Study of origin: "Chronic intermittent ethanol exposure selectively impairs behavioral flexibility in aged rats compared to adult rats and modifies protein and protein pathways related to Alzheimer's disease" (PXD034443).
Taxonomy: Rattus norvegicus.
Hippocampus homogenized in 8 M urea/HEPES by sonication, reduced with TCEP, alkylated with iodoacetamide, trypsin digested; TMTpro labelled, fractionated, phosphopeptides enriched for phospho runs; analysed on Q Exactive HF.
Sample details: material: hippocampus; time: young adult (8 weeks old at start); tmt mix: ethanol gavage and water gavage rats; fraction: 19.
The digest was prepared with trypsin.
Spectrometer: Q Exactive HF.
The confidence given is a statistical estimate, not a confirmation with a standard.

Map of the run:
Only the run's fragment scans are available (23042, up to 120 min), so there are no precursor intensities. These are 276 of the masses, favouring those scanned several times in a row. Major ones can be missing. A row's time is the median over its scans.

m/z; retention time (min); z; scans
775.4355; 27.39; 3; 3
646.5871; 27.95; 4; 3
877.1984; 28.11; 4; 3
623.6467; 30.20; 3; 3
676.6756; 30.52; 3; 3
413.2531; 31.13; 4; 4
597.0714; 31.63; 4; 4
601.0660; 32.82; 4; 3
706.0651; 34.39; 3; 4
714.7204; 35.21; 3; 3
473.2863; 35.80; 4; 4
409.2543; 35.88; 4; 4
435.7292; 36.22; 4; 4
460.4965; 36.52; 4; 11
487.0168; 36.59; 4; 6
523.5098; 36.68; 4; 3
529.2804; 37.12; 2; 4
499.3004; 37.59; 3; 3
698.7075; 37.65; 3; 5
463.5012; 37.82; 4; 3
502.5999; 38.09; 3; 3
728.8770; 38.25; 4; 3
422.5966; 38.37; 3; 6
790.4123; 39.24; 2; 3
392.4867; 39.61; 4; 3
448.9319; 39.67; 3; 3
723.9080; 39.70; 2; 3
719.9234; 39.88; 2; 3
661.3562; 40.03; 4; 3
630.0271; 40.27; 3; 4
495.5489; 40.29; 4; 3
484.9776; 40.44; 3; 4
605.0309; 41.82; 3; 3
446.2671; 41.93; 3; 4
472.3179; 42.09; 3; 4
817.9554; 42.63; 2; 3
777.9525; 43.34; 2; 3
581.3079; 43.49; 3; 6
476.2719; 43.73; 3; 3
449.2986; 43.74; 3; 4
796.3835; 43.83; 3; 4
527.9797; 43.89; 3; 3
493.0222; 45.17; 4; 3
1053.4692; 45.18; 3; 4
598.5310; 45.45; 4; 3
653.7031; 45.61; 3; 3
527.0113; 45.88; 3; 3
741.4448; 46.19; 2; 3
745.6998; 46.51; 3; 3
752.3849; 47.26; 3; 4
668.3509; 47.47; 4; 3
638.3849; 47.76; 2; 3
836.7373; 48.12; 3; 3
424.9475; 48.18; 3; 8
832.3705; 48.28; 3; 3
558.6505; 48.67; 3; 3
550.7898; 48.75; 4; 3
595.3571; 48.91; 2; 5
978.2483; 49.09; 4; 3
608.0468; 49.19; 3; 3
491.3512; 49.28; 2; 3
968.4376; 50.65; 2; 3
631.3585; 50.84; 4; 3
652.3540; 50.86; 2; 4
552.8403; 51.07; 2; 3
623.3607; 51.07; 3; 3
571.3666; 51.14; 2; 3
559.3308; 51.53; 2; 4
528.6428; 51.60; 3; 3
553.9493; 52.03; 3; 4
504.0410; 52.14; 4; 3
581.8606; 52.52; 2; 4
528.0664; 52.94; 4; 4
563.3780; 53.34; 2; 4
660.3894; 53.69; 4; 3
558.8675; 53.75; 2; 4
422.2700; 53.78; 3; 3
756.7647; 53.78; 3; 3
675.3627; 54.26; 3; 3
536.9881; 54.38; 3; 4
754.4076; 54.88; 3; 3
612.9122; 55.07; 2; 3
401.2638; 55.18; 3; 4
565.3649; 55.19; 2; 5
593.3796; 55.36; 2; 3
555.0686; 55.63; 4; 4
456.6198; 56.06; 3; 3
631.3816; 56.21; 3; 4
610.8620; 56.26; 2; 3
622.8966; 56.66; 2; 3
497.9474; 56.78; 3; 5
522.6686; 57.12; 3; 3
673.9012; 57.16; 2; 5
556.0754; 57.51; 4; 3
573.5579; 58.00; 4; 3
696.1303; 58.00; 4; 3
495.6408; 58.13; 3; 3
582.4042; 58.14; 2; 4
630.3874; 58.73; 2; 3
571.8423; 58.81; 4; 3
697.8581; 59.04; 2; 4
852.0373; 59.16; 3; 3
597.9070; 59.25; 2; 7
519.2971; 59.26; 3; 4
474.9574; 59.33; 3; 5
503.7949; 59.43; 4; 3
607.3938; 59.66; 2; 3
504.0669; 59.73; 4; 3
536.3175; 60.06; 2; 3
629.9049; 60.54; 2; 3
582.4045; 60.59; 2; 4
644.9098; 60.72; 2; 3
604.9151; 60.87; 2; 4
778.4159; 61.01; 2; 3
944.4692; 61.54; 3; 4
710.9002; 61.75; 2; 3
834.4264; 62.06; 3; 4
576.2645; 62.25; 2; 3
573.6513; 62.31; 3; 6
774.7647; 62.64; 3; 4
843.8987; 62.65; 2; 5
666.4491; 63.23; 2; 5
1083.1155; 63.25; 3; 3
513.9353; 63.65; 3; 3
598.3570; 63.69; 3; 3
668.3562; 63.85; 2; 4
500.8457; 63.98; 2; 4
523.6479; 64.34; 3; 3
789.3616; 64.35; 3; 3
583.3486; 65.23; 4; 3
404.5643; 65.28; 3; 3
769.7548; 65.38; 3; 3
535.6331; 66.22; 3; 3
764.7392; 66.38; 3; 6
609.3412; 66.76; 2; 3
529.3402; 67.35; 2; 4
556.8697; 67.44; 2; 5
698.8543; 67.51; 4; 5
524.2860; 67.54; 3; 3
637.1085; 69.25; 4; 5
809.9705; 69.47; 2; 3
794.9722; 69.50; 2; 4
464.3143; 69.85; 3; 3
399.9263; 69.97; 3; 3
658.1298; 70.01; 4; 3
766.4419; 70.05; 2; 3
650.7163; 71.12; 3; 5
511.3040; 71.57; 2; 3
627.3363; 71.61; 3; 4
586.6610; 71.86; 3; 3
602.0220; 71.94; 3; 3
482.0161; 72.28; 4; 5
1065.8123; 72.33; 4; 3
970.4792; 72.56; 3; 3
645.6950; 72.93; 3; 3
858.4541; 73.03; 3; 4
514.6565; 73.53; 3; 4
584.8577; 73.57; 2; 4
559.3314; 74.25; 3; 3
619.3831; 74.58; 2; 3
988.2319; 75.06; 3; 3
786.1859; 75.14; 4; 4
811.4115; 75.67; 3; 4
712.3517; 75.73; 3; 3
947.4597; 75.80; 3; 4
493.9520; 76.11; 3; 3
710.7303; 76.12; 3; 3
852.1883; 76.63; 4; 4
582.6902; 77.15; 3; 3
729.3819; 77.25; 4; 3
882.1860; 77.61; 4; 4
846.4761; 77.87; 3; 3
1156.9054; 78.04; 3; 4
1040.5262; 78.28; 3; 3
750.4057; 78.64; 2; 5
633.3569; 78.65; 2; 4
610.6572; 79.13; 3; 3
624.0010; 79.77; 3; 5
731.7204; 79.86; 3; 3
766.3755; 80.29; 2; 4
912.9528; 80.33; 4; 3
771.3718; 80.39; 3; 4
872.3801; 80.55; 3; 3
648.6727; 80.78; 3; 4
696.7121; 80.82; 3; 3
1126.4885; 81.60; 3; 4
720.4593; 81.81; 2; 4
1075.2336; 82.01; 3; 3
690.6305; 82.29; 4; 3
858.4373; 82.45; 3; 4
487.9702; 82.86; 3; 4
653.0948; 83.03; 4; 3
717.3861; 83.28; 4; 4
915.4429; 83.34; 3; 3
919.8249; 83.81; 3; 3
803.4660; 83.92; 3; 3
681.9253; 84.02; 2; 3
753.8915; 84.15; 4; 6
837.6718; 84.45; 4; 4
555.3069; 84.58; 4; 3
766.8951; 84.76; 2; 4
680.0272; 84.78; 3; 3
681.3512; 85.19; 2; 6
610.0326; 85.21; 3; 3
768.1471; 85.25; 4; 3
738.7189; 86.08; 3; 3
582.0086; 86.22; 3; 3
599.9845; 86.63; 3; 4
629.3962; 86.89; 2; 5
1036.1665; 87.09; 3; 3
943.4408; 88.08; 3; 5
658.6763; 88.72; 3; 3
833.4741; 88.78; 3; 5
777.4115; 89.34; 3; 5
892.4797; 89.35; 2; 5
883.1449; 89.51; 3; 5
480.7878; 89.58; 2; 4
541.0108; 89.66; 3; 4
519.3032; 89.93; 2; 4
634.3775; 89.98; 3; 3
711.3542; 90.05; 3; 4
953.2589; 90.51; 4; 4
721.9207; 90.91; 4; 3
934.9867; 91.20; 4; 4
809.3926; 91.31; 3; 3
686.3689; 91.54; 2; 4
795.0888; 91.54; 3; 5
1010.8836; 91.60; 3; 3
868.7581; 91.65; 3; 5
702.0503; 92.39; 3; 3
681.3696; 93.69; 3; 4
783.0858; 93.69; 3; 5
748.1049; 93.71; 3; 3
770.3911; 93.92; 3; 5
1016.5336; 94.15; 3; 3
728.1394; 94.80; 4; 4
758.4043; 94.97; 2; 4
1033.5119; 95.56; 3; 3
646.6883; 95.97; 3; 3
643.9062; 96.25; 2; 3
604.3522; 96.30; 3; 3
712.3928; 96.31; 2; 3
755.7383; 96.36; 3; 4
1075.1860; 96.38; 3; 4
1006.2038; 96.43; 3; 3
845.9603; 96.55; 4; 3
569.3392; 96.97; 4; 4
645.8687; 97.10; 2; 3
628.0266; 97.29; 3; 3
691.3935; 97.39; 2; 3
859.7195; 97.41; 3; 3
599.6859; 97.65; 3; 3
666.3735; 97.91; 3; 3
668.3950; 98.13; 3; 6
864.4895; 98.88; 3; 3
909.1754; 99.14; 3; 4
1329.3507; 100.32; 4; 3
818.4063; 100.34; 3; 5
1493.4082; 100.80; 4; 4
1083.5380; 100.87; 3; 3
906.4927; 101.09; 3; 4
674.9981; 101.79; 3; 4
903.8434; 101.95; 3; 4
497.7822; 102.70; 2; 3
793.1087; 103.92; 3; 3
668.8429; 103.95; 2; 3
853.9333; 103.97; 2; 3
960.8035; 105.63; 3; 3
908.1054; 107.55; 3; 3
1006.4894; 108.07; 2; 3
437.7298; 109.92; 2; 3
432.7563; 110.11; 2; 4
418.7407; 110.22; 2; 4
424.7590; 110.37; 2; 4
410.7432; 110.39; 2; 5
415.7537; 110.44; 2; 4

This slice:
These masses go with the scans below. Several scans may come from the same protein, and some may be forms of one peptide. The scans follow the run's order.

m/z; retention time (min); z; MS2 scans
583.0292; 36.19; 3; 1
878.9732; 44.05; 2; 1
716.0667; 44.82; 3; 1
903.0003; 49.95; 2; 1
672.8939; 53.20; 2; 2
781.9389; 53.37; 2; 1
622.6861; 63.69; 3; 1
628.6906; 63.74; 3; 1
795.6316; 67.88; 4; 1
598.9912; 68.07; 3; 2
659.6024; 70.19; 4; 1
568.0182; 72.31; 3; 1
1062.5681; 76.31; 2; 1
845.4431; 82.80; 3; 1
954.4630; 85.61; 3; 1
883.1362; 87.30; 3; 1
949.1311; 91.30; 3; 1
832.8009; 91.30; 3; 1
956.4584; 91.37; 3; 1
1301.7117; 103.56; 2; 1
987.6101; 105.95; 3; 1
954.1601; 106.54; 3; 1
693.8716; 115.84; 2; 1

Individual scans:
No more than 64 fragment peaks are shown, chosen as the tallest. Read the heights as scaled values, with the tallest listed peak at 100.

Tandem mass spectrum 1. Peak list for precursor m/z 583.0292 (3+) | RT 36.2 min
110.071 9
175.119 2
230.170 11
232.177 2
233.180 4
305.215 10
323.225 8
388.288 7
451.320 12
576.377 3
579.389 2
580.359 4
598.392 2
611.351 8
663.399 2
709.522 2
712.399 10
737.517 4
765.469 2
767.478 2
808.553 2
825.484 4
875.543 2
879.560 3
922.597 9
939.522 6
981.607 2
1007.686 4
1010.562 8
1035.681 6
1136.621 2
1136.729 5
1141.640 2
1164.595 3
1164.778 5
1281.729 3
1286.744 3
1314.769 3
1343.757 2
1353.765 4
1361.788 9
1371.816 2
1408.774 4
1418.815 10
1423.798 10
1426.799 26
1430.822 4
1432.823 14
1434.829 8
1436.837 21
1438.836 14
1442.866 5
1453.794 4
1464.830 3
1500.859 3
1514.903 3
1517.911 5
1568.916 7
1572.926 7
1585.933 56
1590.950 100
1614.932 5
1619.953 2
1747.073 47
Sequence: [TMTpro]-K[TMTpro]ANLTC[Carbamidomethyl]K[TMTpro]
Match confidence: fairly confident, 90%
Other candidates: none
From: Vesicle transport protein SEC20 (Bnip1, Q8VHI8)
Explained peaks: 1747.073 -> p; 451.320 -> y1; 712.399 -> y3; 305.215 -> whole tag; 922.597 -> b3; 611.351 -> y2; 1010.562 -> y6; 939.522 -> y5; 1035.681 -> b4; 1136.729 -> b5; 825.484 -> y4; 737.517 -> b1; 1007.686 -> a4; 709.522 -> a1; 808.553 -> b2

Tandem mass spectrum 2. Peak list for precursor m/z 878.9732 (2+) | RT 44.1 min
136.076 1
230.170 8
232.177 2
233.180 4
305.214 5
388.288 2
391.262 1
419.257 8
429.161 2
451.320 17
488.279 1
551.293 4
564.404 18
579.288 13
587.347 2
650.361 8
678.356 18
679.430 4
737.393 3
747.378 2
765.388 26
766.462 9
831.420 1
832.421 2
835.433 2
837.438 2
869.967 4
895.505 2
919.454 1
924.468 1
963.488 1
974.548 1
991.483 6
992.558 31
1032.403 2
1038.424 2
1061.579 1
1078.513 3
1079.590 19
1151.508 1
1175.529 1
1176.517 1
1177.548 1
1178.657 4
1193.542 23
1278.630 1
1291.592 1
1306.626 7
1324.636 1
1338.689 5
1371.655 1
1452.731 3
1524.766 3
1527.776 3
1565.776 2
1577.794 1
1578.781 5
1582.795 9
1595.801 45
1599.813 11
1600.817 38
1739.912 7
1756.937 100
Sequence: [TMTpro]-NC[Carbamidomethyl]VSPESDIK[TMTpro]
Match confidence: confident, 99%
Other candidates: none
From: Solute carrier family 22 member 23 (Slc22a23, Q9QZG1)
Explained peaks: 1756.937 -> p; 992.558 -> y6; 765.388 -> b4; 1193.542 -> b8; 1079.590 -> y7; 564.404 -> y2; 678.356 -> b3; 451.320 -> y1; 579.288 -> b2; 766.462 -> y4; 419.257 -> b1; 650.361 -> a3; 1306.626 -> b9; 991.483 -> b6; 305.214 -> whole tag; 1338.689 -> y9; 551.293 -> a2; 679.430 -> y3; 869.967 -> p-H2O^2+; 1178.657 -> y8; 737.393 -> a4; 1078.513 -> b7; 747.378 -> b4-H2O; 895.505 -> y5; 429.161 -> internal PESD; 963.488 -> a6; 391.262 -> a1; 1061.579 -> y7-H2O; 974.548 -> y6-H2O; 1176.517 -> b8-NH3; 1278.630 -> a9; 1175.529 -> b8-H2O

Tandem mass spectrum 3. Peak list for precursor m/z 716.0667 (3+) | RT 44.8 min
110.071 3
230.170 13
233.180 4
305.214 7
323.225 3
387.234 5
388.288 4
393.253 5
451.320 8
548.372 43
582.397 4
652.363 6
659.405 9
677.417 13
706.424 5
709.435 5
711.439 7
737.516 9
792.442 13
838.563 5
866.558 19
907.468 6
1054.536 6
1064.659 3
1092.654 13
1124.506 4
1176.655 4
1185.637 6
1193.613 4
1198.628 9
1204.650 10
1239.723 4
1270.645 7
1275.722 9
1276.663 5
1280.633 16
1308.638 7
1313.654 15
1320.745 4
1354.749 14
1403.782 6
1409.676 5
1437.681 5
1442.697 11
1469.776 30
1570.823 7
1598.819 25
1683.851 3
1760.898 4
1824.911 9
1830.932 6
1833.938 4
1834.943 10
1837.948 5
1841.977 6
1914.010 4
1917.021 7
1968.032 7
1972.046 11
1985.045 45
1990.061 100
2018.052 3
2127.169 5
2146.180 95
Sequence: [TMTpro]-K[TMTpro]EPEFDDEPK[TMTpro]
Match confidence: confident, 99%
Other candidates: none
From: Thyroid hormone receptor-associated protein 3 (Thrap3, Q5M7V8)
Explained peaks: 2146.180 -> p; 548.372 -> y2; 1469.776 -> b7; 1598.819 -> b8; 866.558 -> b2; 1280.633 -> y8; 1354.749 -> b6; 677.417 -> y3; 792.442 -> y4; 1092.654 -> b4; 659.405 -> y3-H2O; 737.516 -> b1; 451.320 -> y1; 1570.823 -> a8; 305.214 -> whole tag; 907.468 -> y5; 1054.536 -> y6; 838.563 -> a2; 1409.676 -> y9; 1239.723 -> b5; 1064.659 -> a4

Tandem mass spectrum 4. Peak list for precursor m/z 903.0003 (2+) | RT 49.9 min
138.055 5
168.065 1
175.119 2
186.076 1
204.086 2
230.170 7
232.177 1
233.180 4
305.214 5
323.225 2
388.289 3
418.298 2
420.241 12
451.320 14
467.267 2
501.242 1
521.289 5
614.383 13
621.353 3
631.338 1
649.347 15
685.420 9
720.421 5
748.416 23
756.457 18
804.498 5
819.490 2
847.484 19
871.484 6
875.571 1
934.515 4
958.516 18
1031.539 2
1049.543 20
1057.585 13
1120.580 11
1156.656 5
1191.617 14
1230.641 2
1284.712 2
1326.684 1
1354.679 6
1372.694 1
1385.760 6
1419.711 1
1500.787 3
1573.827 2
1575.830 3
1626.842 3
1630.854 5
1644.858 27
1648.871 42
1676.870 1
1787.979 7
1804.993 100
Sequence: [TMTpro]-N[Deamidated]TQVVSDAAYK[TMTpro]
Match confidence: confident, 99%
Other candidates: none
From: Lasp-2 (Nebl, A6JM82)
Explained peaks: 1804.993 -> p; 748.416 -> b4; 1049.543 -> b7; 847.484 -> b5; 958.516 -> y6; 756.457 -> y4; 649.347 -> b3; 451.320 -> y1; 1191.617 -> b9; 614.383 -> y2; 1057.585 -> y7; 420.241 -> b1; 1120.580 -> b8; 685.420 -> y3; 1385.760 -> y10; 871.484 -> y5; 1354.679 -> b10; 305.214 -> whole tag; 1156.656 -> y8; 720.421 -> a4; 521.289 -> b2; 934.515 -> b6; 621.353 -> a3; 1284.712 -> y9; 1031.539 -> b7-H2O; 819.490 -> a5; 631.338 -> b3-H2O; 1326.684 -> a10

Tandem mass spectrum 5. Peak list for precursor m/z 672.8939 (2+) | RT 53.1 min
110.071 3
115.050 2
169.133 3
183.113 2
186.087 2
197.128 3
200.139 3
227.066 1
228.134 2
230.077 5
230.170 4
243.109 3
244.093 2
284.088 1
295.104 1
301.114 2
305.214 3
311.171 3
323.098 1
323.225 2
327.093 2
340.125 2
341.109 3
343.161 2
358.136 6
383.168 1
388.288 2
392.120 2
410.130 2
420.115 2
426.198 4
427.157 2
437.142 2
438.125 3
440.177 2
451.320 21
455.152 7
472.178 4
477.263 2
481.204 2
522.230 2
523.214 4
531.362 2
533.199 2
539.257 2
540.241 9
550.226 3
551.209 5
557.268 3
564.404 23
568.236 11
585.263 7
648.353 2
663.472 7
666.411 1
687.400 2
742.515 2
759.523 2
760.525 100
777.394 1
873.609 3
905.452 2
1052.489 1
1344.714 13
Sequence: GGQDNIPVLK[TMTpro]
Match confidence: confident, 99%
Other candidates: none
From: Sodium/potassium-transporting ATPase subunit alpha-3 (Atp1a3, P06687)
Explained peaks: 760.525 -> y4; 564.404 -> y2; 451.320 -> y1; 568.236 -> b6-NH3; 585.263 -> b6; 455.152 -> b5-NH3; 663.472 -> y3; 358.136 -> b4; 230.077 -> internal DN; 472.178 -> b5; 169.133 -> internal PV-CO; 243.109 -> b3; 197.128 -> internal PV; 341.109 -> b4-NH3; 557.268 -> a6; 305.214 -> whole tag; 200.139 -> internal NI-CO; 873.609 -> y5; 340.125 -> b4-H2O; 115.050 -> b2; 244.093 -> internal QD; 343.161 -> internal DNI; 742.515 -> y4-H2O; 228.134 -> internal NI; 186.087 -> internal GQ; 301.114 -> internal GQD

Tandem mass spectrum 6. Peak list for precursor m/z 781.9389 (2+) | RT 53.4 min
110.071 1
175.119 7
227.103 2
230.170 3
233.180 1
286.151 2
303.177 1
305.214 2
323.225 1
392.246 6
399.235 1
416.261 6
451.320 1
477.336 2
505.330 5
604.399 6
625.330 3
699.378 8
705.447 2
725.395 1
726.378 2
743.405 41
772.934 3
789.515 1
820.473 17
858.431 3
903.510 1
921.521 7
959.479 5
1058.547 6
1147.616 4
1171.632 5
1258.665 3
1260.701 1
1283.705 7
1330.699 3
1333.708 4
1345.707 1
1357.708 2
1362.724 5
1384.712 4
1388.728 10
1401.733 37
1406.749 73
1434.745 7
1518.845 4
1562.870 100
Sequence: [TMTpro]-SIVTDTPELQR
Match confidence: confident, 99%
Other candidates: none
From: Lasp-2 (Nebl, A6JM82)
Explained peaks: 1562.870 -> p; 743.405 -> y6; 820.473 -> b5; 921.521 -> b6; 175.119 -> y1; 1058.547 -> y9; 392.246 -> b1; 604.399 -> b3; 416.261 -> y3; 959.479 -> y8; 505.330 -> b2; 1171.632 -> y10; 1147.616 -> b8; 625.330 -> y5-NH3; 772.934 -> p-H2O^2+; 858.431 -> y7; 705.447 -> b4; 305.214 -> whole tag; 286.151 -> y2-NH3; 726.378 -> y6-NH3; 477.336 -> a2; 903.510 -> b6-H2O; 1260.701 -> b9; 399.235 -> y3-NH3; 725.395 -> y6-H2O; 303.177 -> y2

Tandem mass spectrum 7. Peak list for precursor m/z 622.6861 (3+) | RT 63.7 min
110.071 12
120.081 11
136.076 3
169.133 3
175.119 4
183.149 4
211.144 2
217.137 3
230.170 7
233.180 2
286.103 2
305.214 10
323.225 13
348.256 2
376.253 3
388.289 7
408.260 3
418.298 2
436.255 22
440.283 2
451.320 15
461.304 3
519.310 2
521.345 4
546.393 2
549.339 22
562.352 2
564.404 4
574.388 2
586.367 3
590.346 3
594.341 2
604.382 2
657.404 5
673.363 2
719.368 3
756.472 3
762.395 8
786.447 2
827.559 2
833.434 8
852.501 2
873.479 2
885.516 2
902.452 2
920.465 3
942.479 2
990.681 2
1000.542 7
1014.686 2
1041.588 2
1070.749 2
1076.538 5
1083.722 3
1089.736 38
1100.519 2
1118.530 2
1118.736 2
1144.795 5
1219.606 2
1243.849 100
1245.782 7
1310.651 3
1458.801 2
Sequence: [TMTpro]-DVAGDASES[Dehydrated]ALLK[TMTpro]
Match confidence: doubtful, 25%
Other candidates: [TMTpro]-DVAGDASE[Dehydrated]SALLK[TMTpro] - doubtful, 15%
From: Sodium/potassium-transporting ATPase subunit alpha-3 (Atp1a3, P06687), if the peptide is right
Explained peaks (first sequence): 451.320 -> y1; 305.214 -> whole tag; 762.395 -> b5; 833.434 -> b6; 564.404 -> y2; 590.346 -> b3; 920.465 -> b7; 519.310 -> b2; 1118.530 -> b9; 902.452 -> b7-H2O; 562.352 -> a3; 546.393 -> y2-H2O; 1100.519 -> b9-H2O

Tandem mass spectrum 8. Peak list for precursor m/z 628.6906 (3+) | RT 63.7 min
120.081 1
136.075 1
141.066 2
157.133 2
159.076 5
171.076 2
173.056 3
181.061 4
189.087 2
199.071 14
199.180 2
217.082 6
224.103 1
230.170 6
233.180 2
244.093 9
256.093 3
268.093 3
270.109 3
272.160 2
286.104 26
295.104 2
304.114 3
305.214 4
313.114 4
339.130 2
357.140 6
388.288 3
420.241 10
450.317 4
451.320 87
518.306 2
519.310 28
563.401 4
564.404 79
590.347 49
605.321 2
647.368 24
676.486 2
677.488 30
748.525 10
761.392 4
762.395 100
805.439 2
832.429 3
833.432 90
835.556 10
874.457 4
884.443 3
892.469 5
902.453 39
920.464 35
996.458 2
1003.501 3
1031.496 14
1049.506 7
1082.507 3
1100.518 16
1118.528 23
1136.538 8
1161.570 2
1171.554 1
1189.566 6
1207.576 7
Sequence: [TMTpro]-DVAGDASESALLK[TMTpro]
Match confidence: confident, 99%
Other candidates: none
From: Sodium/potassium-transporting ATPase subunit alpha-3 (Atp1a3, P06687)
Explained peaks: 762.395 -> b5; 833.432 -> b6; 451.320 -> y1; 564.404 -> y2; 590.347 -> b3; 902.453 -> b7-H2O; 920.464 -> b7; 677.488 -> y3; 519.310 -> b2; 286.104 -> internal SES-H2O; 647.368 -> b4; 1118.528 -> b9-H2O; 1031.496 -> b8-H2O; 199.071 -> internal SE-H2O; 748.525 -> y4; 835.556 -> y5; 420.241 -> b1; 244.093 -> internal AGD; 1136.538 -> b9; 1207.576 -> b10; 1049.506 -> b8; 217.082 -> internal SE; 1189.566 -> b10-H2O; 892.469 -> a7; 159.076 -> internal AS; 305.214 -> whole tag; 304.114 -> internal SES; 173.056 -> internal GD; 189.087 -> internal SE-CO; 805.439 -> a6; 272.160 -> internal SAL; 141.066 -> internal AS-H2O

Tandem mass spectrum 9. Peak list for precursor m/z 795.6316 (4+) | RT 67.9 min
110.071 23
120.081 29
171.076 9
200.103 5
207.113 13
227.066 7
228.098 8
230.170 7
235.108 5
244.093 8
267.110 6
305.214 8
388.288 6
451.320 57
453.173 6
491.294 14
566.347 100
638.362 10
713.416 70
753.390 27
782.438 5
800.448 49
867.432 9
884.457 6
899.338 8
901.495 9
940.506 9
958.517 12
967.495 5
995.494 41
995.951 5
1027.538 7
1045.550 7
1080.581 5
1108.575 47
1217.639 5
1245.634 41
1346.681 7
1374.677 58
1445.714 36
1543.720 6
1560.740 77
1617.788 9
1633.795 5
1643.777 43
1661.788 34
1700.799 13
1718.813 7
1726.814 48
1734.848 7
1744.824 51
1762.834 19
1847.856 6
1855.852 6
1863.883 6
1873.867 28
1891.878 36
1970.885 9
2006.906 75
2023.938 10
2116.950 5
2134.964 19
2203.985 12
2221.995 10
Sequence: [TMTpro]-WFDNQIHEADTTEDQSGTSFDK[TMTpro]
Match confidence: confident, 99%
Other candidates: none
From: Sodium/potassium-transporting ATPase subunit alpha-3 (Atp1a3, P06687)
Explained peaks: 566.347 -> y2; 1560.740 -> b10; 2006.906 -> b14; 713.416 -> y3; 1374.677 -> b8; 451.320 -> y1; 1744.824 -> b12-H2O; 800.448 -> y4; 1108.575 -> b6; 1643.777 -> b11-H2O; 995.494 -> b5; 1245.634 -> b7; 1445.714 -> b9; 1891.878 -> b13; 1661.788 -> b11; 120.081 -> imm. F; 1873.867 -> b13-H2O; 753.390 -> b3; 110.071 -> imm. H; 2134.964 -> b15; 1762.834 -> b12; 491.294 -> b1; 207.113 -> internal SF-CO; 958.517 -> y6; 2203.985 -> b16-H2O; 2221.995 -> b16; 638.362 -> b2; 867.432 -> b4; 940.506 -> y6-H2O; 901.495 -> y5; 244.093 -> internal DQ; 305.214 -> whole tag; 1346.681 -> a8; 1027.538 -> y7-H2O; 1734.848 -> a12; 1045.550 -> y7; 267.110 -> internal HE; 1863.883 -> a13; 453.173 -> internal HEAD; 1543.720 -> b10-NH3; 2116.950 -> b15-H2O; 782.438 -> y4-H2O; 1633.795 -> a11; 1217.639 -> a7; 1080.581 -> a6; 967.495 -> a5; 235.108 -> internal SF

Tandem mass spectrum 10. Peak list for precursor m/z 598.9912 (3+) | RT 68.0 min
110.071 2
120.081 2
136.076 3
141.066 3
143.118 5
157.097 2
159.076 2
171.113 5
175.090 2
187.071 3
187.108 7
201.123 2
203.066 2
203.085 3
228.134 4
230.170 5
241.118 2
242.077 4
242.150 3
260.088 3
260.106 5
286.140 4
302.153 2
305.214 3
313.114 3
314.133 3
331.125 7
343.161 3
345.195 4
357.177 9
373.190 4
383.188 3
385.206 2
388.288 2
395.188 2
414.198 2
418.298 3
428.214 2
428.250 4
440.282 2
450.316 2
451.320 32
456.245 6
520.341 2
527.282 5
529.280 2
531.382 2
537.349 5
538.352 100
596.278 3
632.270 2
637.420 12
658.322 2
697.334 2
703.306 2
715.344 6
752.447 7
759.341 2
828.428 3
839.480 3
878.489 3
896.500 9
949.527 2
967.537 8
Sequence: ADIGVAMGIAGSDVSK[TMTpro]
Match confidence: confident, 99%
Other candidates: none
From: Sodium/potassium-transporting ATPase subunit alpha-3 (Atp1a3, P06687)
Explained peaks: 538.352 -> y2; 451.320 -> y1; 637.420 -> y3; 896.500 -> y6; 357.177 -> b4; 967.537 -> y7; 752.447 -> y4; 187.108 -> internal VS; 331.125 -> internal AGSD; 715.344 -> b8; 456.245 -> b5; 143.118 -> internal IG-CO; 527.282 -> b6; 171.113 -> internal IG; 260.106 -> internal AMG; 228.134 -> internal GVA; 428.250 -> a5; 286.140 -> internal DIG; 242.077 -> internal GSD-H2O; 373.190 -> internal AMGI; 305.214 -> whole tag; 187.071 -> b2; 839.480 -> y5; 878.489 -> y6-H2O; 260.088 -> internal GSD; 203.085 -> internal AM; 828.428 -> b9; 242.150 -> internal GIA; 157.097 -> internal GV; 302.153 -> internal VAM; 949.527 -> y7-H2O; 385.206 -> internal DIGV; 697.334 -> b8-H2O; 159.076 -> a2; 658.322 -> b7; 175.090 -> internal AM-CO; 203.066 -> internal SD; 520.341 -> y2-H2O

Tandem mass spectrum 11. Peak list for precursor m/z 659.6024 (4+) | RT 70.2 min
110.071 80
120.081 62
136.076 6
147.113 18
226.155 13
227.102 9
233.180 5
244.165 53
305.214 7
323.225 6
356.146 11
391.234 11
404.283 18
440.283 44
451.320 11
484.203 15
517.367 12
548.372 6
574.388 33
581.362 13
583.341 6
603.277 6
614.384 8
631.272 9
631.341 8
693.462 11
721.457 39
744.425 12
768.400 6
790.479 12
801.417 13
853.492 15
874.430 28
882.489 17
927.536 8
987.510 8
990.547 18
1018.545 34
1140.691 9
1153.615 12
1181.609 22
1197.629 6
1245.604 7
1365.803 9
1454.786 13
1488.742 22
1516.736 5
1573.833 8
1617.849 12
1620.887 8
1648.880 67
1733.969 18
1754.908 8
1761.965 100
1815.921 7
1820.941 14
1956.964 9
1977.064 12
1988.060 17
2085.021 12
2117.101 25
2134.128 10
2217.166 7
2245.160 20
Sequence: [TMTpro]-VLGFC[Carbamidomethyl]HYYLPEEQFPK[TMTpro]
Match confidence: confident, 99%
Other candidates: none
From: Sodium/potassium-transporting ATPase subunit alpha-3 (Atp1a3, P06687)
Explained peaks: 110.071 -> imm. H; 120.081 -> imm. F; 721.457 -> b4; 1018.545 -> b6; 574.388 -> b3; 1181.609 -> b7; 404.283 -> b1; 990.547 -> a6; 484.203 -> internal PEEQ; 1454.786 -> y9; 1617.849 -> y10; 1153.615 -> a7; 517.367 -> b2; 451.320 -> y1; 693.462 -> a4; 356.146 -> internal PEE; 631.272 -> internal PEEQF; 1754.908 -> y11; 305.214 -> whole tag; 136.076 -> imm. Y; 548.372 -> y2

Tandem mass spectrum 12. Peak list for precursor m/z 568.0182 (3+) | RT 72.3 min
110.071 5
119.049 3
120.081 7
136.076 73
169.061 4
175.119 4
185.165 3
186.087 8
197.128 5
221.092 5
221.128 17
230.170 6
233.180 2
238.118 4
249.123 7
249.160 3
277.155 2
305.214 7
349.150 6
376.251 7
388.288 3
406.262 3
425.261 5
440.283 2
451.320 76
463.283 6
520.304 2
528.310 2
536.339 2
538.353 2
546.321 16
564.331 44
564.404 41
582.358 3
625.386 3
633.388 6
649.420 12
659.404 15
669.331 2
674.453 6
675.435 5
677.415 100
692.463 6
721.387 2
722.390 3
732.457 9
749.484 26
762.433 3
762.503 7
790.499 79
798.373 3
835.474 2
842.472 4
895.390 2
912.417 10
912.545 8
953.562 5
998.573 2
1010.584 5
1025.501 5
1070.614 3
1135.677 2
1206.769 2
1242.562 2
Sequence: [TMTpro]-ASTLLYGQLK[TMTpro]
Match confidence: confident, 99%
Other candidates: none
From: DnaJ homolog subfamily C member 10 (Dnajc10, Q498R3)
Explained peaks: 677.415 -> b4; 790.499 -> b5; 451.320 -> y1; 136.076 -> imm. Y; 564.331 -> b3; 564.404 -> y2; 749.484 -> y4; 546.321 -> b3-H2O; 659.404 -> b4-H2O; 649.420 -> a4; 732.457 -> y4-NH3; 186.087 -> internal GQ; 912.545 -> y5; 762.503 -> a5; 376.251 -> b1; 305.214 -> whole tag; 463.283 -> b2; 349.150 -> internal YGQ; 692.463 -> y3; 674.453 -> y3-H2O; 953.562 -> b6; 675.435 -> y3-NH3; 1010.584 -> b7; 221.092 -> internal YG; 249.160 -> internal LY-CO; 536.339 -> a3; 277.155 -> internal LY

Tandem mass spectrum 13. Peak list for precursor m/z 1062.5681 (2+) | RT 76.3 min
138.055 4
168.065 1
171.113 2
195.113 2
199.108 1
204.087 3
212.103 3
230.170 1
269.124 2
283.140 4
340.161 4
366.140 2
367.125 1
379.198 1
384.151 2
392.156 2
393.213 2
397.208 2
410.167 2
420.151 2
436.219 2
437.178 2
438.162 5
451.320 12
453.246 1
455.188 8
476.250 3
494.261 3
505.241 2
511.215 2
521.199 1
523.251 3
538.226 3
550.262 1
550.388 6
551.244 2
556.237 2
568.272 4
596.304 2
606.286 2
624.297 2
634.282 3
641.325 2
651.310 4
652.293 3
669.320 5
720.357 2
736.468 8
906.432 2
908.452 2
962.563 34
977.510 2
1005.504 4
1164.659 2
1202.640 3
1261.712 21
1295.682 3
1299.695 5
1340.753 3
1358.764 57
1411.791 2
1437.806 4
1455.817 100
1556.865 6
Sequence: DGPNALTPPPTTPEWVK[TMTpro]
Match confidence: confident, 99%
Other candidates: none
From: Sodium/potassium-transporting ATPase subunit alpha-3 (Atp1a3, P06687) (or a close relative)
Explained peaks: 1455.817 -> y10; 1358.764 -> y9; 962.563 -> y5; 1261.712 -> y8; 451.320 -> y1; 736.468 -> y3; 455.188 -> b5; 1556.865 -> y11; 550.388 -> y2; 669.320 -> b7; 438.162 -> b5-NH3; 651.310 -> b7-H2O; 340.161 -> internal GPNA; 568.272 -> b6; 1437.806 -> y10-H2O; 283.140 -> internal PNA; 212.103 -> internal PN; 652.293 -> b7-NH3; 494.261 -> internal PPPTT; 1340.753 -> y9-H2O; 1164.659 -> y7; 551.244 -> b6-NH3; 366.140 -> b4-H2O; 437.178 -> b5-H2O; 384.151 -> b4; 195.113 -> internal PP; 269.124 -> internal GPN; 397.208 -> internal PPTT; 393.213 -> internal TPPP; 171.113 -> internal TP-CO; 641.325 -> a7; 550.262 -> b6-H2O; 199.108 -> internal TP; 367.125 -> b4-NH3

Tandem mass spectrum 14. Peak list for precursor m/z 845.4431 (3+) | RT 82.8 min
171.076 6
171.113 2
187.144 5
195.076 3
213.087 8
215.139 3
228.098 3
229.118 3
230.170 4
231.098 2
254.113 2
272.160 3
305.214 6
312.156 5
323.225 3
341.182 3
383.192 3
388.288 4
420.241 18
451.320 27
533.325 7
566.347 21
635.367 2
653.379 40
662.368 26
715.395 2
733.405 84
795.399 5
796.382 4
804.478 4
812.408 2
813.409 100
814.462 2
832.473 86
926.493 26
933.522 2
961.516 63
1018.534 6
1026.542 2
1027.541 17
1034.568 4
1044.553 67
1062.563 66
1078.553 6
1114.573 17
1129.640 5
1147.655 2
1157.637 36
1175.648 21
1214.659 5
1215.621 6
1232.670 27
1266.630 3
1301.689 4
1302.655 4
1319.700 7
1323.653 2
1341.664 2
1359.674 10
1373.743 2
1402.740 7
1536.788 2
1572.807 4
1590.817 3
Sequence: [TMTpro]-N[Deamidated]LEAVETLGSTSTIC[Carbamidomethyl]SDK[TMTpro]
Match confidence: confident, 99%
Other candidates: none
From: Sodium/potassium-transporting ATPase subunit alpha-3 (Atp1a3, P06687) (or a close relative)
Explained peaks: 813.409 -> y4; 832.473 -> b5; 733.405 -> b4; 1044.553 -> b7-H2O; 1062.563 -> b7; 961.516 -> b6; 653.379 -> y3; 1157.637 -> b8-H2O; 451.320 -> y1; 1232.670 -> b9; 662.368 -> b3; 926.493 -> y5; 1175.648 -> b8; 566.347 -> y2; 420.241 -> b1; 1027.541 -> y6; 1114.573 -> y7; 1359.674 -> y10; 213.087 -> internal ET-H2O; 533.325 -> b2; 1319.700 -> b10; 1402.740 -> b11-H2O; 1215.621 -> y8; 305.214 -> whole tag; 187.144 -> internal TL-CO; 1214.659 -> b9-H2O; 795.399 -> y4-H2O; 1034.568 -> a7; 796.382 -> y4-NH3; 804.478 -> a5; 1302.655 -> y9; 1301.689 -> b10-H2O; 272.160 -> internal TLG; 229.118 -> internal VE; 215.139 -> internal TL; 1590.817 -> b13-H2O; 715.395 -> b4-H2O; 1147.655 -> a8; 171.113 -> internal AV; 635.367 -> y3-H2O; 933.522 -> a6; 231.098 -> internal ET; 814.462 -> b5-H2O; 1341.664 -> y10-H2O

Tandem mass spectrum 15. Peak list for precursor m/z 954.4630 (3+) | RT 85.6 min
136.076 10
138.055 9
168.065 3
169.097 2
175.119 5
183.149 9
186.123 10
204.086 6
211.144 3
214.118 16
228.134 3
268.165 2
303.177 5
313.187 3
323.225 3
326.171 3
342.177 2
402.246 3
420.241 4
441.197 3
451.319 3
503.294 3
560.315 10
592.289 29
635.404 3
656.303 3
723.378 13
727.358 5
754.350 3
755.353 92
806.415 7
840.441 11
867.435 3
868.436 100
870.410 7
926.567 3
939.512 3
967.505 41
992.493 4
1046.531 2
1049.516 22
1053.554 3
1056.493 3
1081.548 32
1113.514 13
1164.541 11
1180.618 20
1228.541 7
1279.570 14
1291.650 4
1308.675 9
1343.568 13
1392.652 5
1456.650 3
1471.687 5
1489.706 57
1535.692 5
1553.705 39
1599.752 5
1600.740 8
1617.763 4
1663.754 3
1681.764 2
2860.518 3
Sequence: [TMTpro]-DGDYIVNVQPIDDGWM[Oxidation]YGTVQR
Match confidence: confident, 99%
Other candidates: none
From: Lasp-2 (Nebl, A6JM82)
Explained peaks: 868.436 -> b5; 755.353 -> b4; 1489.706 -> y13-CH4SO; 967.505 -> b6; 1553.705 -> y13; 1081.548 -> b7; 592.289 -> b3; 1049.516 -> y9-CH4SO; 1180.618 -> b8; 214.118 -> internal VN; 1279.570 -> y11-CH4SO; 1113.514 -> y9; 723.378 -> y6; 1343.568 -> y11; 1164.541 -> y10-CH4SO; 840.441 -> a5; 186.123 -> internal VN-CO; 560.315 -> y5; 136.076 -> imm. Y; 183.149 -> internal PI-CO; 1308.675 -> b9; 1228.541 -> y10; 806.415 -> y7-CH4SO; 870.410 -> y7; 1535.692 -> y13-H2O; 175.119 -> y1; 727.358 -> a4; 1392.652 -> y12-CH4SO; 303.177 -> y2; 420.241 -> b1; 1617.763 -> y14-CH4SO; 1291.650 -> b9-NH3; 992.493 -> y8-CH4SO; 1663.754 -> y14-H2O; 402.246 -> y3; 326.171 -> internal PID; 441.197 -> internal PIDD; 211.144 -> internal PI; 1456.650 -> y12; 228.134 -> internal VQ; 503.294 -> y4; 313.187 -> internal VNV; 1056.493 -> y8; 939.512 -> a6; 1053.554 -> a7; 1681.764 -> y14; 342.177 -> internal NVQ

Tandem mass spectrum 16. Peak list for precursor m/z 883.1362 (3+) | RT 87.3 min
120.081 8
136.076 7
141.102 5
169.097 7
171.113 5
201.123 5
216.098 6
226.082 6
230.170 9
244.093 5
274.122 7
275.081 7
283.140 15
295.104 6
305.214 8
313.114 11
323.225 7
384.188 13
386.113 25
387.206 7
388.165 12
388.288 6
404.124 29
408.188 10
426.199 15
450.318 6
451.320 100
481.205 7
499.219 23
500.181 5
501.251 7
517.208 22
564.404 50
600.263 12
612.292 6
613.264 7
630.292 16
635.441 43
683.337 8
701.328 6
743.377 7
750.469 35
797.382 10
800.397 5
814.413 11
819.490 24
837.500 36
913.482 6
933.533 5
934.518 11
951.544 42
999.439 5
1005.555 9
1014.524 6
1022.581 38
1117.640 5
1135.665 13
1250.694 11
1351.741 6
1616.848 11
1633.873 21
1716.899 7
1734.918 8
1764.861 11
Sequence: ENC[Carbamidomethyl]LILAVTPANTDLANSDALK[TMTpro]
Match confidence: confident, 99%
Other candidates: none
From: Dynamin-3 (Dnm3, Q08877)
Explained peaks: 451.320 -> y1; 564.404 -> y2; 635.441 -> y3; 951.544 -> y6; 1022.581 -> y7; 837.500 -> y5; 750.469 -> y4; 404.124 -> b3; 386.113 -> b3-H2O; 819.490 -> y5-H2O; 517.208 -> b4; 1633.873 -> y13; 630.292 -> b5; 283.140 -> internal PAN; 1135.665 -> y8; 384.188 -> internal TPAN; 388.165 -> internal NC[Carbamidomethyl]L; 814.413 -> b7; 1250.694 -> y9; 934.518 -> y6-NH3; 1616.848 -> y13-NH3; 797.382 -> b7-NH3; 1005.555 -> y7-NH3; 1734.918 -> y14; 305.214 -> whole tag; 387.206 -> internal C[Carbamidomethyl]LI; 169.097 -> internal PA; 274.122 -> internal C[Carbamidomethyl]L; 501.251 -> internal NC[Carbamidomethyl]LI; 743.377 -> b6; 1716.899 -> y14-H2O; 613.264 -> b5-NH3; 275.081 -> internal NC[Carbamidomethyl]; 1351.741 -> y10; 226.082 -> b2-H2O; 1014.524 -> b9; 216.098 -> a2; 913.482 -> b8; 171.113 -> internal AV; 500.181 -> b4-NH3; 141.102 -> internal PA-CO; 201.123 -> internal VT; 933.533 -> y6-H2O; 244.093 -> b2

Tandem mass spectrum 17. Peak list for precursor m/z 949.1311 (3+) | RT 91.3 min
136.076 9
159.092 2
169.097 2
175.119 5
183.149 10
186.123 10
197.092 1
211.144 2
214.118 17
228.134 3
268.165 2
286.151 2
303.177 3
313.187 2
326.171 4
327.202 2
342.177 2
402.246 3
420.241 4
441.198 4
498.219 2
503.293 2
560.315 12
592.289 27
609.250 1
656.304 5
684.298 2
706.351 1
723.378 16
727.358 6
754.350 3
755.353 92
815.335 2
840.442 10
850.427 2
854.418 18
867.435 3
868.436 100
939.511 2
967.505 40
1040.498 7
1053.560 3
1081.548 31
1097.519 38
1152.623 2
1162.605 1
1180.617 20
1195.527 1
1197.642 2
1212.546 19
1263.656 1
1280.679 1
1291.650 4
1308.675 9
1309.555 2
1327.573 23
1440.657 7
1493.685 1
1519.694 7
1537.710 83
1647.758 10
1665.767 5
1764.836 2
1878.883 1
Relative to scan 15, this peptide measures about 16.00 Da lighter. Recurring here: that scan's b8, b9, y1, y2, y3, y4, y5 and y6. Shifted by that mass: that scan's y7 to 854.418, y8 to 1040.498, y9 to 1097.519, y10 to 1212.546, y11 to 1327.573.
Sequence: [TMTpro]-DGDYIVNVQPIDDGWMYGTVQR
Match confidence: confident, 99%
Other candidates: none
From: Lasp-2 (Nebl, A6JM82)
Explained peaks: 868.436 -> b5; 755.353 -> b4; 1537.710 -> y13; 967.505 -> b6; 1097.519 -> y9; 1081.548 -> b7; 592.289 -> b3; 1327.573 -> y11; 1180.617 -> b8; 1212.546 -> y10; 854.418 -> y7; 214.118 -> internal VN; 723.378 -> y6; 560.315 -> y5; 1647.758 -> y14-H2O; 840.442 -> a5; 183.149 -> internal PI-CO; 186.123 -> internal VN-CO; 1308.675 -> b9; 136.076 -> imm. Y; 1440.657 -> y12; 1040.498 -> y8; 1519.694 -> y13-H2O; 727.358 -> a4; 175.119 -> y1; 1665.767 -> y14; 441.198 -> internal PIDD; 326.171 -> internal PID; 420.241 -> b1; 1291.650 -> b9-NH3; 303.177 -> y2; 402.246 -> y3; 228.134 -> internal VQ; 313.187 -> internal VNV; 211.144 -> internal PI; 159.092 -> imm. W; 1309.555 -> y11-H2O; 503.293 -> y4; 1152.623 -> a8; 684.298 -> internal PIDDGW; 939.511 -> a6; 286.151 -> y2-NH3; 498.219 -> internal PIDDG; 342.177 -> internal NVQ; 1764.836 -> y15; 850.427 -> b5-H2O; 327.202 -> internal IVN; 1162.605 -> b8-H2O; 706.351 -> y6-NH3; 1878.883 -> y16; 1280.679 -> a9; 1195.527 -> y10-NH3

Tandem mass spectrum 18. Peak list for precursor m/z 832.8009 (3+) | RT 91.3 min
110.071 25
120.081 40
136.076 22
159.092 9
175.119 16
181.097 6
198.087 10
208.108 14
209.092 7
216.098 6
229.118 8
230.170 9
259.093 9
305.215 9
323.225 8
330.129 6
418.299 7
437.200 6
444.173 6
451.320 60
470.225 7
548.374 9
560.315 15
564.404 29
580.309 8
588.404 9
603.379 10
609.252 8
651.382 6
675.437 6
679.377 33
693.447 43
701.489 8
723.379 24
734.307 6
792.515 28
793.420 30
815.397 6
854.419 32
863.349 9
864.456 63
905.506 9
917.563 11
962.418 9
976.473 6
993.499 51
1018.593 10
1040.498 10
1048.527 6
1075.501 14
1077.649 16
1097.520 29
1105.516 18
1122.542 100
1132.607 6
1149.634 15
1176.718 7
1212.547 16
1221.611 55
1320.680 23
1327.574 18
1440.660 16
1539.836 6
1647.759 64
Sequence: [TMTpro]-M[Oxidation]QVNAEEVVVGDLVEIK[TMTpro]
Match confidence: confident, 99%
Other candidates: none
From: Sodium/potassium-transporting ATPase subunit alpha-3 (Atp1a3, P06687)
Explained peaks: 1122.542 -> b7; 864.456 -> b5; 451.320 -> y1; 1221.611 -> b8; 993.499 -> b6; 693.447 -> y3; 679.377 -> b3; 793.420 -> b4; 564.404 -> y2; 792.515 -> y4; 1320.680 -> b9; 1105.516 -> b7-NH3; 1077.649 -> y7; 259.093 -> internal EE; 305.215 -> whole tag; 229.118 -> internal EV; 580.309 -> b2; 1176.718 -> y8; 444.173 -> internal NAEE; 976.473 -> b6-NH3; 651.382 -> a3; 330.129 -> internal AEE; 675.437 -> y3-H2O

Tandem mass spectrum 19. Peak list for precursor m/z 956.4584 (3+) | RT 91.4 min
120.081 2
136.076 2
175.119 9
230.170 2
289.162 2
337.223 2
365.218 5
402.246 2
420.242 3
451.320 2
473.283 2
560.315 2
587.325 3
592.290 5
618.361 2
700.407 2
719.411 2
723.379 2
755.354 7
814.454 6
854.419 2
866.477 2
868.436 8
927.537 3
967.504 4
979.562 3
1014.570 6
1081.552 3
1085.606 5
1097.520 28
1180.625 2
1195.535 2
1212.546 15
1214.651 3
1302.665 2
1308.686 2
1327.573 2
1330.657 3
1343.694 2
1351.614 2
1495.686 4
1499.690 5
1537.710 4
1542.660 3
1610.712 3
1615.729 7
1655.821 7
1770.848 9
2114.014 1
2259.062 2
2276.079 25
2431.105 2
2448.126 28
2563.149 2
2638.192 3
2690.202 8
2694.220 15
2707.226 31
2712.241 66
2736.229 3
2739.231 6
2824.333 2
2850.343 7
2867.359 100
Sequence: unidentified

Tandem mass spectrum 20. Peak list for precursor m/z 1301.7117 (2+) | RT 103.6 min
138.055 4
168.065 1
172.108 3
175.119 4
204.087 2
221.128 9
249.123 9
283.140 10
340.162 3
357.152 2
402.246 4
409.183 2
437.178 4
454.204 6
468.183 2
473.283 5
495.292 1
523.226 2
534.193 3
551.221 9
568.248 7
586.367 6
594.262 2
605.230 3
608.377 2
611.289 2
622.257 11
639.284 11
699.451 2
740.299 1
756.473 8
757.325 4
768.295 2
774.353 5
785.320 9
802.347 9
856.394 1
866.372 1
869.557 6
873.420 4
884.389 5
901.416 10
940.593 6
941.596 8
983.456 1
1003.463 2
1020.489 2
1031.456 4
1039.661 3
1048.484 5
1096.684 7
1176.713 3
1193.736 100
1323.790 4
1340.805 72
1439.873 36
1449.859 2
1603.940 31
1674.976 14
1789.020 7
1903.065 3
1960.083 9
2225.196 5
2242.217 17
Sequence: TFIPGQGNNAYVFPGVALGIIAGGIR
Match confidence: confident, 99%
Other candidates: none
From: Malic enzyme (Me3, A0A0G2K4C6)
Explained peaks: 1193.736 -> y13; 1340.805 -> y14; 1439.873 -> y15; 283.140 -> internal PGQ; 221.128 -> a2; 249.123 -> b2; 756.473 -> y8; 568.248 -> internal PGQGNN; 1096.684 -> y12; 869.557 -> y9; 586.367 -> y6; 940.593 -> y10; 454.204 -> internal PGQGN; 473.283 -> y5; 402.246 -> y4; 1323.790 -> y14-NH3; 175.119 -> y1; 340.162 -> internal PGQG; 1039.661 -> y11; 1176.713 -> y13-NH3; 357.152 -> internal GQGN; 699.451 -> y7; 495.292 -> internal PGVALG; 983.456 -> b10-NH3

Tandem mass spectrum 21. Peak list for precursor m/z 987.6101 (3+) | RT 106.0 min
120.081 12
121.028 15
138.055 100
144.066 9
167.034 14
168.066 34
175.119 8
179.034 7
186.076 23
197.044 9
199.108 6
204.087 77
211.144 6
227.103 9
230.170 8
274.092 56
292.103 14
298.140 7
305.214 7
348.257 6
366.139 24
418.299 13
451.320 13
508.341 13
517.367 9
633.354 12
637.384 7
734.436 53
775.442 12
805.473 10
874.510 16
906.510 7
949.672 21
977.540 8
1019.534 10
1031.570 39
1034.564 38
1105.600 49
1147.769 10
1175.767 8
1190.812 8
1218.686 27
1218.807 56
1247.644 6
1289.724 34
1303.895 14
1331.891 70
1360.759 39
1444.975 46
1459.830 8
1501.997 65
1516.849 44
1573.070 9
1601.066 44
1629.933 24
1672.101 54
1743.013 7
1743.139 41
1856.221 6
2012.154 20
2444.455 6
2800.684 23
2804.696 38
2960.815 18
Sequence: [TMTpro]-LVK[TMTpro]PTAIIGVAAIAGAFTEQILR
Match confidence: confident, 99%
Other candidates: none
From: Malic enzyme (Me3, A0A0G2K4C6)
Explained peaks: 1331.891 -> b7; 1501.997 -> b9; 1218.807 -> b6; 1672.101 -> b11; 1105.600 -> y10; 1444.975 -> b8; 1516.849 -> y15; 1601.066 -> b10; 1743.139 -> b12; 1360.759 -> y13; 1034.564 -> y9; 1289.724 -> y12; 1218.686 -> y11; 1629.933 -> y16; 949.672 -> b3; 2012.154 -> y20; 2960.815 -> p; 1303.895 -> a7; 418.299 -> b1; 120.081 -> imm. F; 1147.769 -> b5; 1573.070 -> a10; 517.367 -> b2; 1459.830 -> y14; 1190.812 -> a6; 175.119 -> y1; 977.540 -> y8; 305.214 -> whole tag; 1743.013 -> y17; 906.510 -> y7; 2444.455 -> y21; 199.108 -> internal PT; 1856.221 -> b13

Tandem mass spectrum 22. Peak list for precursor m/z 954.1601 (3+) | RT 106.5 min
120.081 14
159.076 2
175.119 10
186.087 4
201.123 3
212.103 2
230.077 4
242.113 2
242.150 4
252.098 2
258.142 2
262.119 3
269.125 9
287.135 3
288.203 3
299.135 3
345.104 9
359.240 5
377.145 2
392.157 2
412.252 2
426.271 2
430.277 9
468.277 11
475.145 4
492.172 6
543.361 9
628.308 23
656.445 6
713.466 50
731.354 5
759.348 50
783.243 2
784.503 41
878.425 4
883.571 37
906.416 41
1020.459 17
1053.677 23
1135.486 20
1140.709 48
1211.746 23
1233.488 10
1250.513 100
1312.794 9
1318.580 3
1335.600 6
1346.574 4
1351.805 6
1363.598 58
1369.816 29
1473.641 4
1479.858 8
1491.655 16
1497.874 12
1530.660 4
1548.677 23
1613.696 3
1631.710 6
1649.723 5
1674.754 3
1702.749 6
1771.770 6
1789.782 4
Sequence: [TMTpro]-YC[Carbamidomethyl]MFNDDIQGTASVAVAGILAALR
Match confidence: confident, 99%
Other candidates: none
From: Malic enzyme (Me3, A0A0G2K4C6)
Explained peaks: 1250.513 -> b7; 1363.598 -> b8; 713.466 -> y7; 759.348 -> b3; 1140.709 -> y12; 784.503 -> y8; 906.416 -> b4; 883.571 -> y9; 1369.816 -> y15; 628.308 -> b2; 1211.746 -> y13; 1548.677 -> b10; 1053.677 -> y11; 1135.486 -> b6; 1020.459 -> b5; 1491.655 -> b9; 120.081 -> imm. F; 1497.874 -> y16; 468.277 -> b1; 1233.488 -> b7-NH3; 175.119 -> y1; 269.125 -> internal QGT-H2O; 430.277 -> y4; 543.361 -> y5; 1312.794 -> y14; 345.104 -> internal NDD; 1479.858 -> y16-H2O; 656.445 -> y6; 1702.749 -> b12-H2O; 492.172 -> internal FNDD; 1351.805 -> y15-H2O; 1335.600 -> a8; 1631.710 -> b11-H2O; 359.240 -> y3; 1649.723 -> b11; 731.354 -> a3; 1530.660 -> b10-H2O; 1473.641 -> b9-H2O; 186.087 -> internal QG; 230.077 -> internal ND; 878.425 -> a4; 1346.574 -> b8-NH3; 1789.782 -> b13-H2O; 242.150 -> internal IQ; 262.119 -> internal FN; 287.135 -> internal QGT; 288.203 -> y2; 258.142 -> internal ASV; 159.076 -> internal GT; 377.145 -> internal FND

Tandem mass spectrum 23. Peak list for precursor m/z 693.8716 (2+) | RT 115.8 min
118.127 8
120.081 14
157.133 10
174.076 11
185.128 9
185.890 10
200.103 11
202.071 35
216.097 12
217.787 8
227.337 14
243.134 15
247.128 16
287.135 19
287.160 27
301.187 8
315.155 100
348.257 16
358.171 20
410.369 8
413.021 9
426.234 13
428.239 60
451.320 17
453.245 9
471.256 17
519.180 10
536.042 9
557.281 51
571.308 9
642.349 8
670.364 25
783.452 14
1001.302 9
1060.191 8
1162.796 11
Sequence: no peptide assigned

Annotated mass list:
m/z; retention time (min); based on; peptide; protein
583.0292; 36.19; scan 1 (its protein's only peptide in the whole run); [TMTpro]-K[TMTpro]ANLTC[Carbamidomethyl]K[TMTpro]; Bnip1 (rests on one peptide)
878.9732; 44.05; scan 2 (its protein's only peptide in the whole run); [TMTpro]-NC[Carbamidomethyl]VSPESDIK[TMTpro]; Slc22a23 (rests on one peptide)
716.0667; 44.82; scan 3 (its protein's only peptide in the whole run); [TMTpro]-K[TMTpro]EPEFDDEPK[TMTpro]; Thrap3 (rests on one peptide)
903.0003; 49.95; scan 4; [TMTpro]-N[Deamidated]TQVVSDAAYK[TMTpro]; Nebl
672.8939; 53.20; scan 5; GGQDNIPVLK[TMTpro]; Atp1a3
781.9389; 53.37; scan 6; [TMTpro]-SIVTDTPELQR; Nebl
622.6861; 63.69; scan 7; [TMTpro]-DVAGDASES[Dehydrated]ALLK[TMTpro] (only a guess); Atp1a3, if the peptide is right
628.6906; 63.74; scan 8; [TMTpro]-DVAGDASESALLK[TMTpro]; Atp1a3
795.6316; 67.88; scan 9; [TMTpro]-WFDNQIHEADTTEDQSGTSFDK[TMTpro]; Atp1a3
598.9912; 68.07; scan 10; ADIGVAMGIAGSDVSK[TMTpro]; Atp1a3
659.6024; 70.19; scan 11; [TMTpro]-VLGFC[Carbamidomethyl]HYYLPEEQFPK[TMTpro]; Atp1a3
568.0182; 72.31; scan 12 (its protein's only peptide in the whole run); [TMTpro]-ASTLLYGQLK[TMTpro]; Dnajc10 (rests on one peptide)
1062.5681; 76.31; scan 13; DGPNALTPPPTTPEWVK[TMTpro]; Atp1a3 (or a close relative)
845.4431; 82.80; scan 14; [TMTpro]-N[Deamidated]LEAVETLGSTSTIC[Carbamidomethyl]SDK[TMTpro]; Atp1a3 (or a close relative)
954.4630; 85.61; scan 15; [TMTpro]-DGDYIVNVQPIDDGWM[Oxidation]YGTVQR; Nebl
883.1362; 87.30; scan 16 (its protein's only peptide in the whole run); ENC[Carbamidomethyl]LILAVTPANTDLANSDALK[TMTpro]; Dnm3 (rests on one peptide)
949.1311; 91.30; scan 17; [TMTpro]-DGDYIVNVQPIDDGWMYGTVQR; Nebl
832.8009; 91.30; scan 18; [TMTpro]-M[Oxidation]QVNAEEVVVGDLVEIK[TMTpro]; Atp1a3
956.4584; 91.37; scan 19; unknown; -
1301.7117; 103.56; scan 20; TFIPGQGNNAYVFPGVALGIIAGGIR; Me3
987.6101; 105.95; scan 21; [TMTpro]-LVK[TMTpro]PTAIIGVAAIAGAFTEQILR; Me3
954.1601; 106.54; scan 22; [TMTpro]-YC[Carbamidomethyl]MFNDDIQGTASVAVAGILAALR; Me3
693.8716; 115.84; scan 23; unknown; -

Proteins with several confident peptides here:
- Scans 4, 6, 15 and 17: 3 peptides of Lasp-2 (Nebl, A6JM82). These scans cover residues 99-109, 149-159 and 233-254 of its 270 residues.
- Scans 5, 8, 9, 10, 11, 13, 14 and 18: 8 peptides of Sodium/potassium-transporting ATPase subunit alpha-3 (Atp1a3, P06687). These scans cover residues 65-81, 168-184, 350-367, 382-403, 425-434, 436-448, 542-557 and 718-733 of its 1013 residues. 2 of the peptides could also come from a close relative. Scan 7 may belong here too.
- Scans 20, 21 and 22: 3 peptides of Malic enzyme (Me3, A0A0G2K4C6). These scans cover residues 352-375, 459-481 and 535-560 of its 658 residues.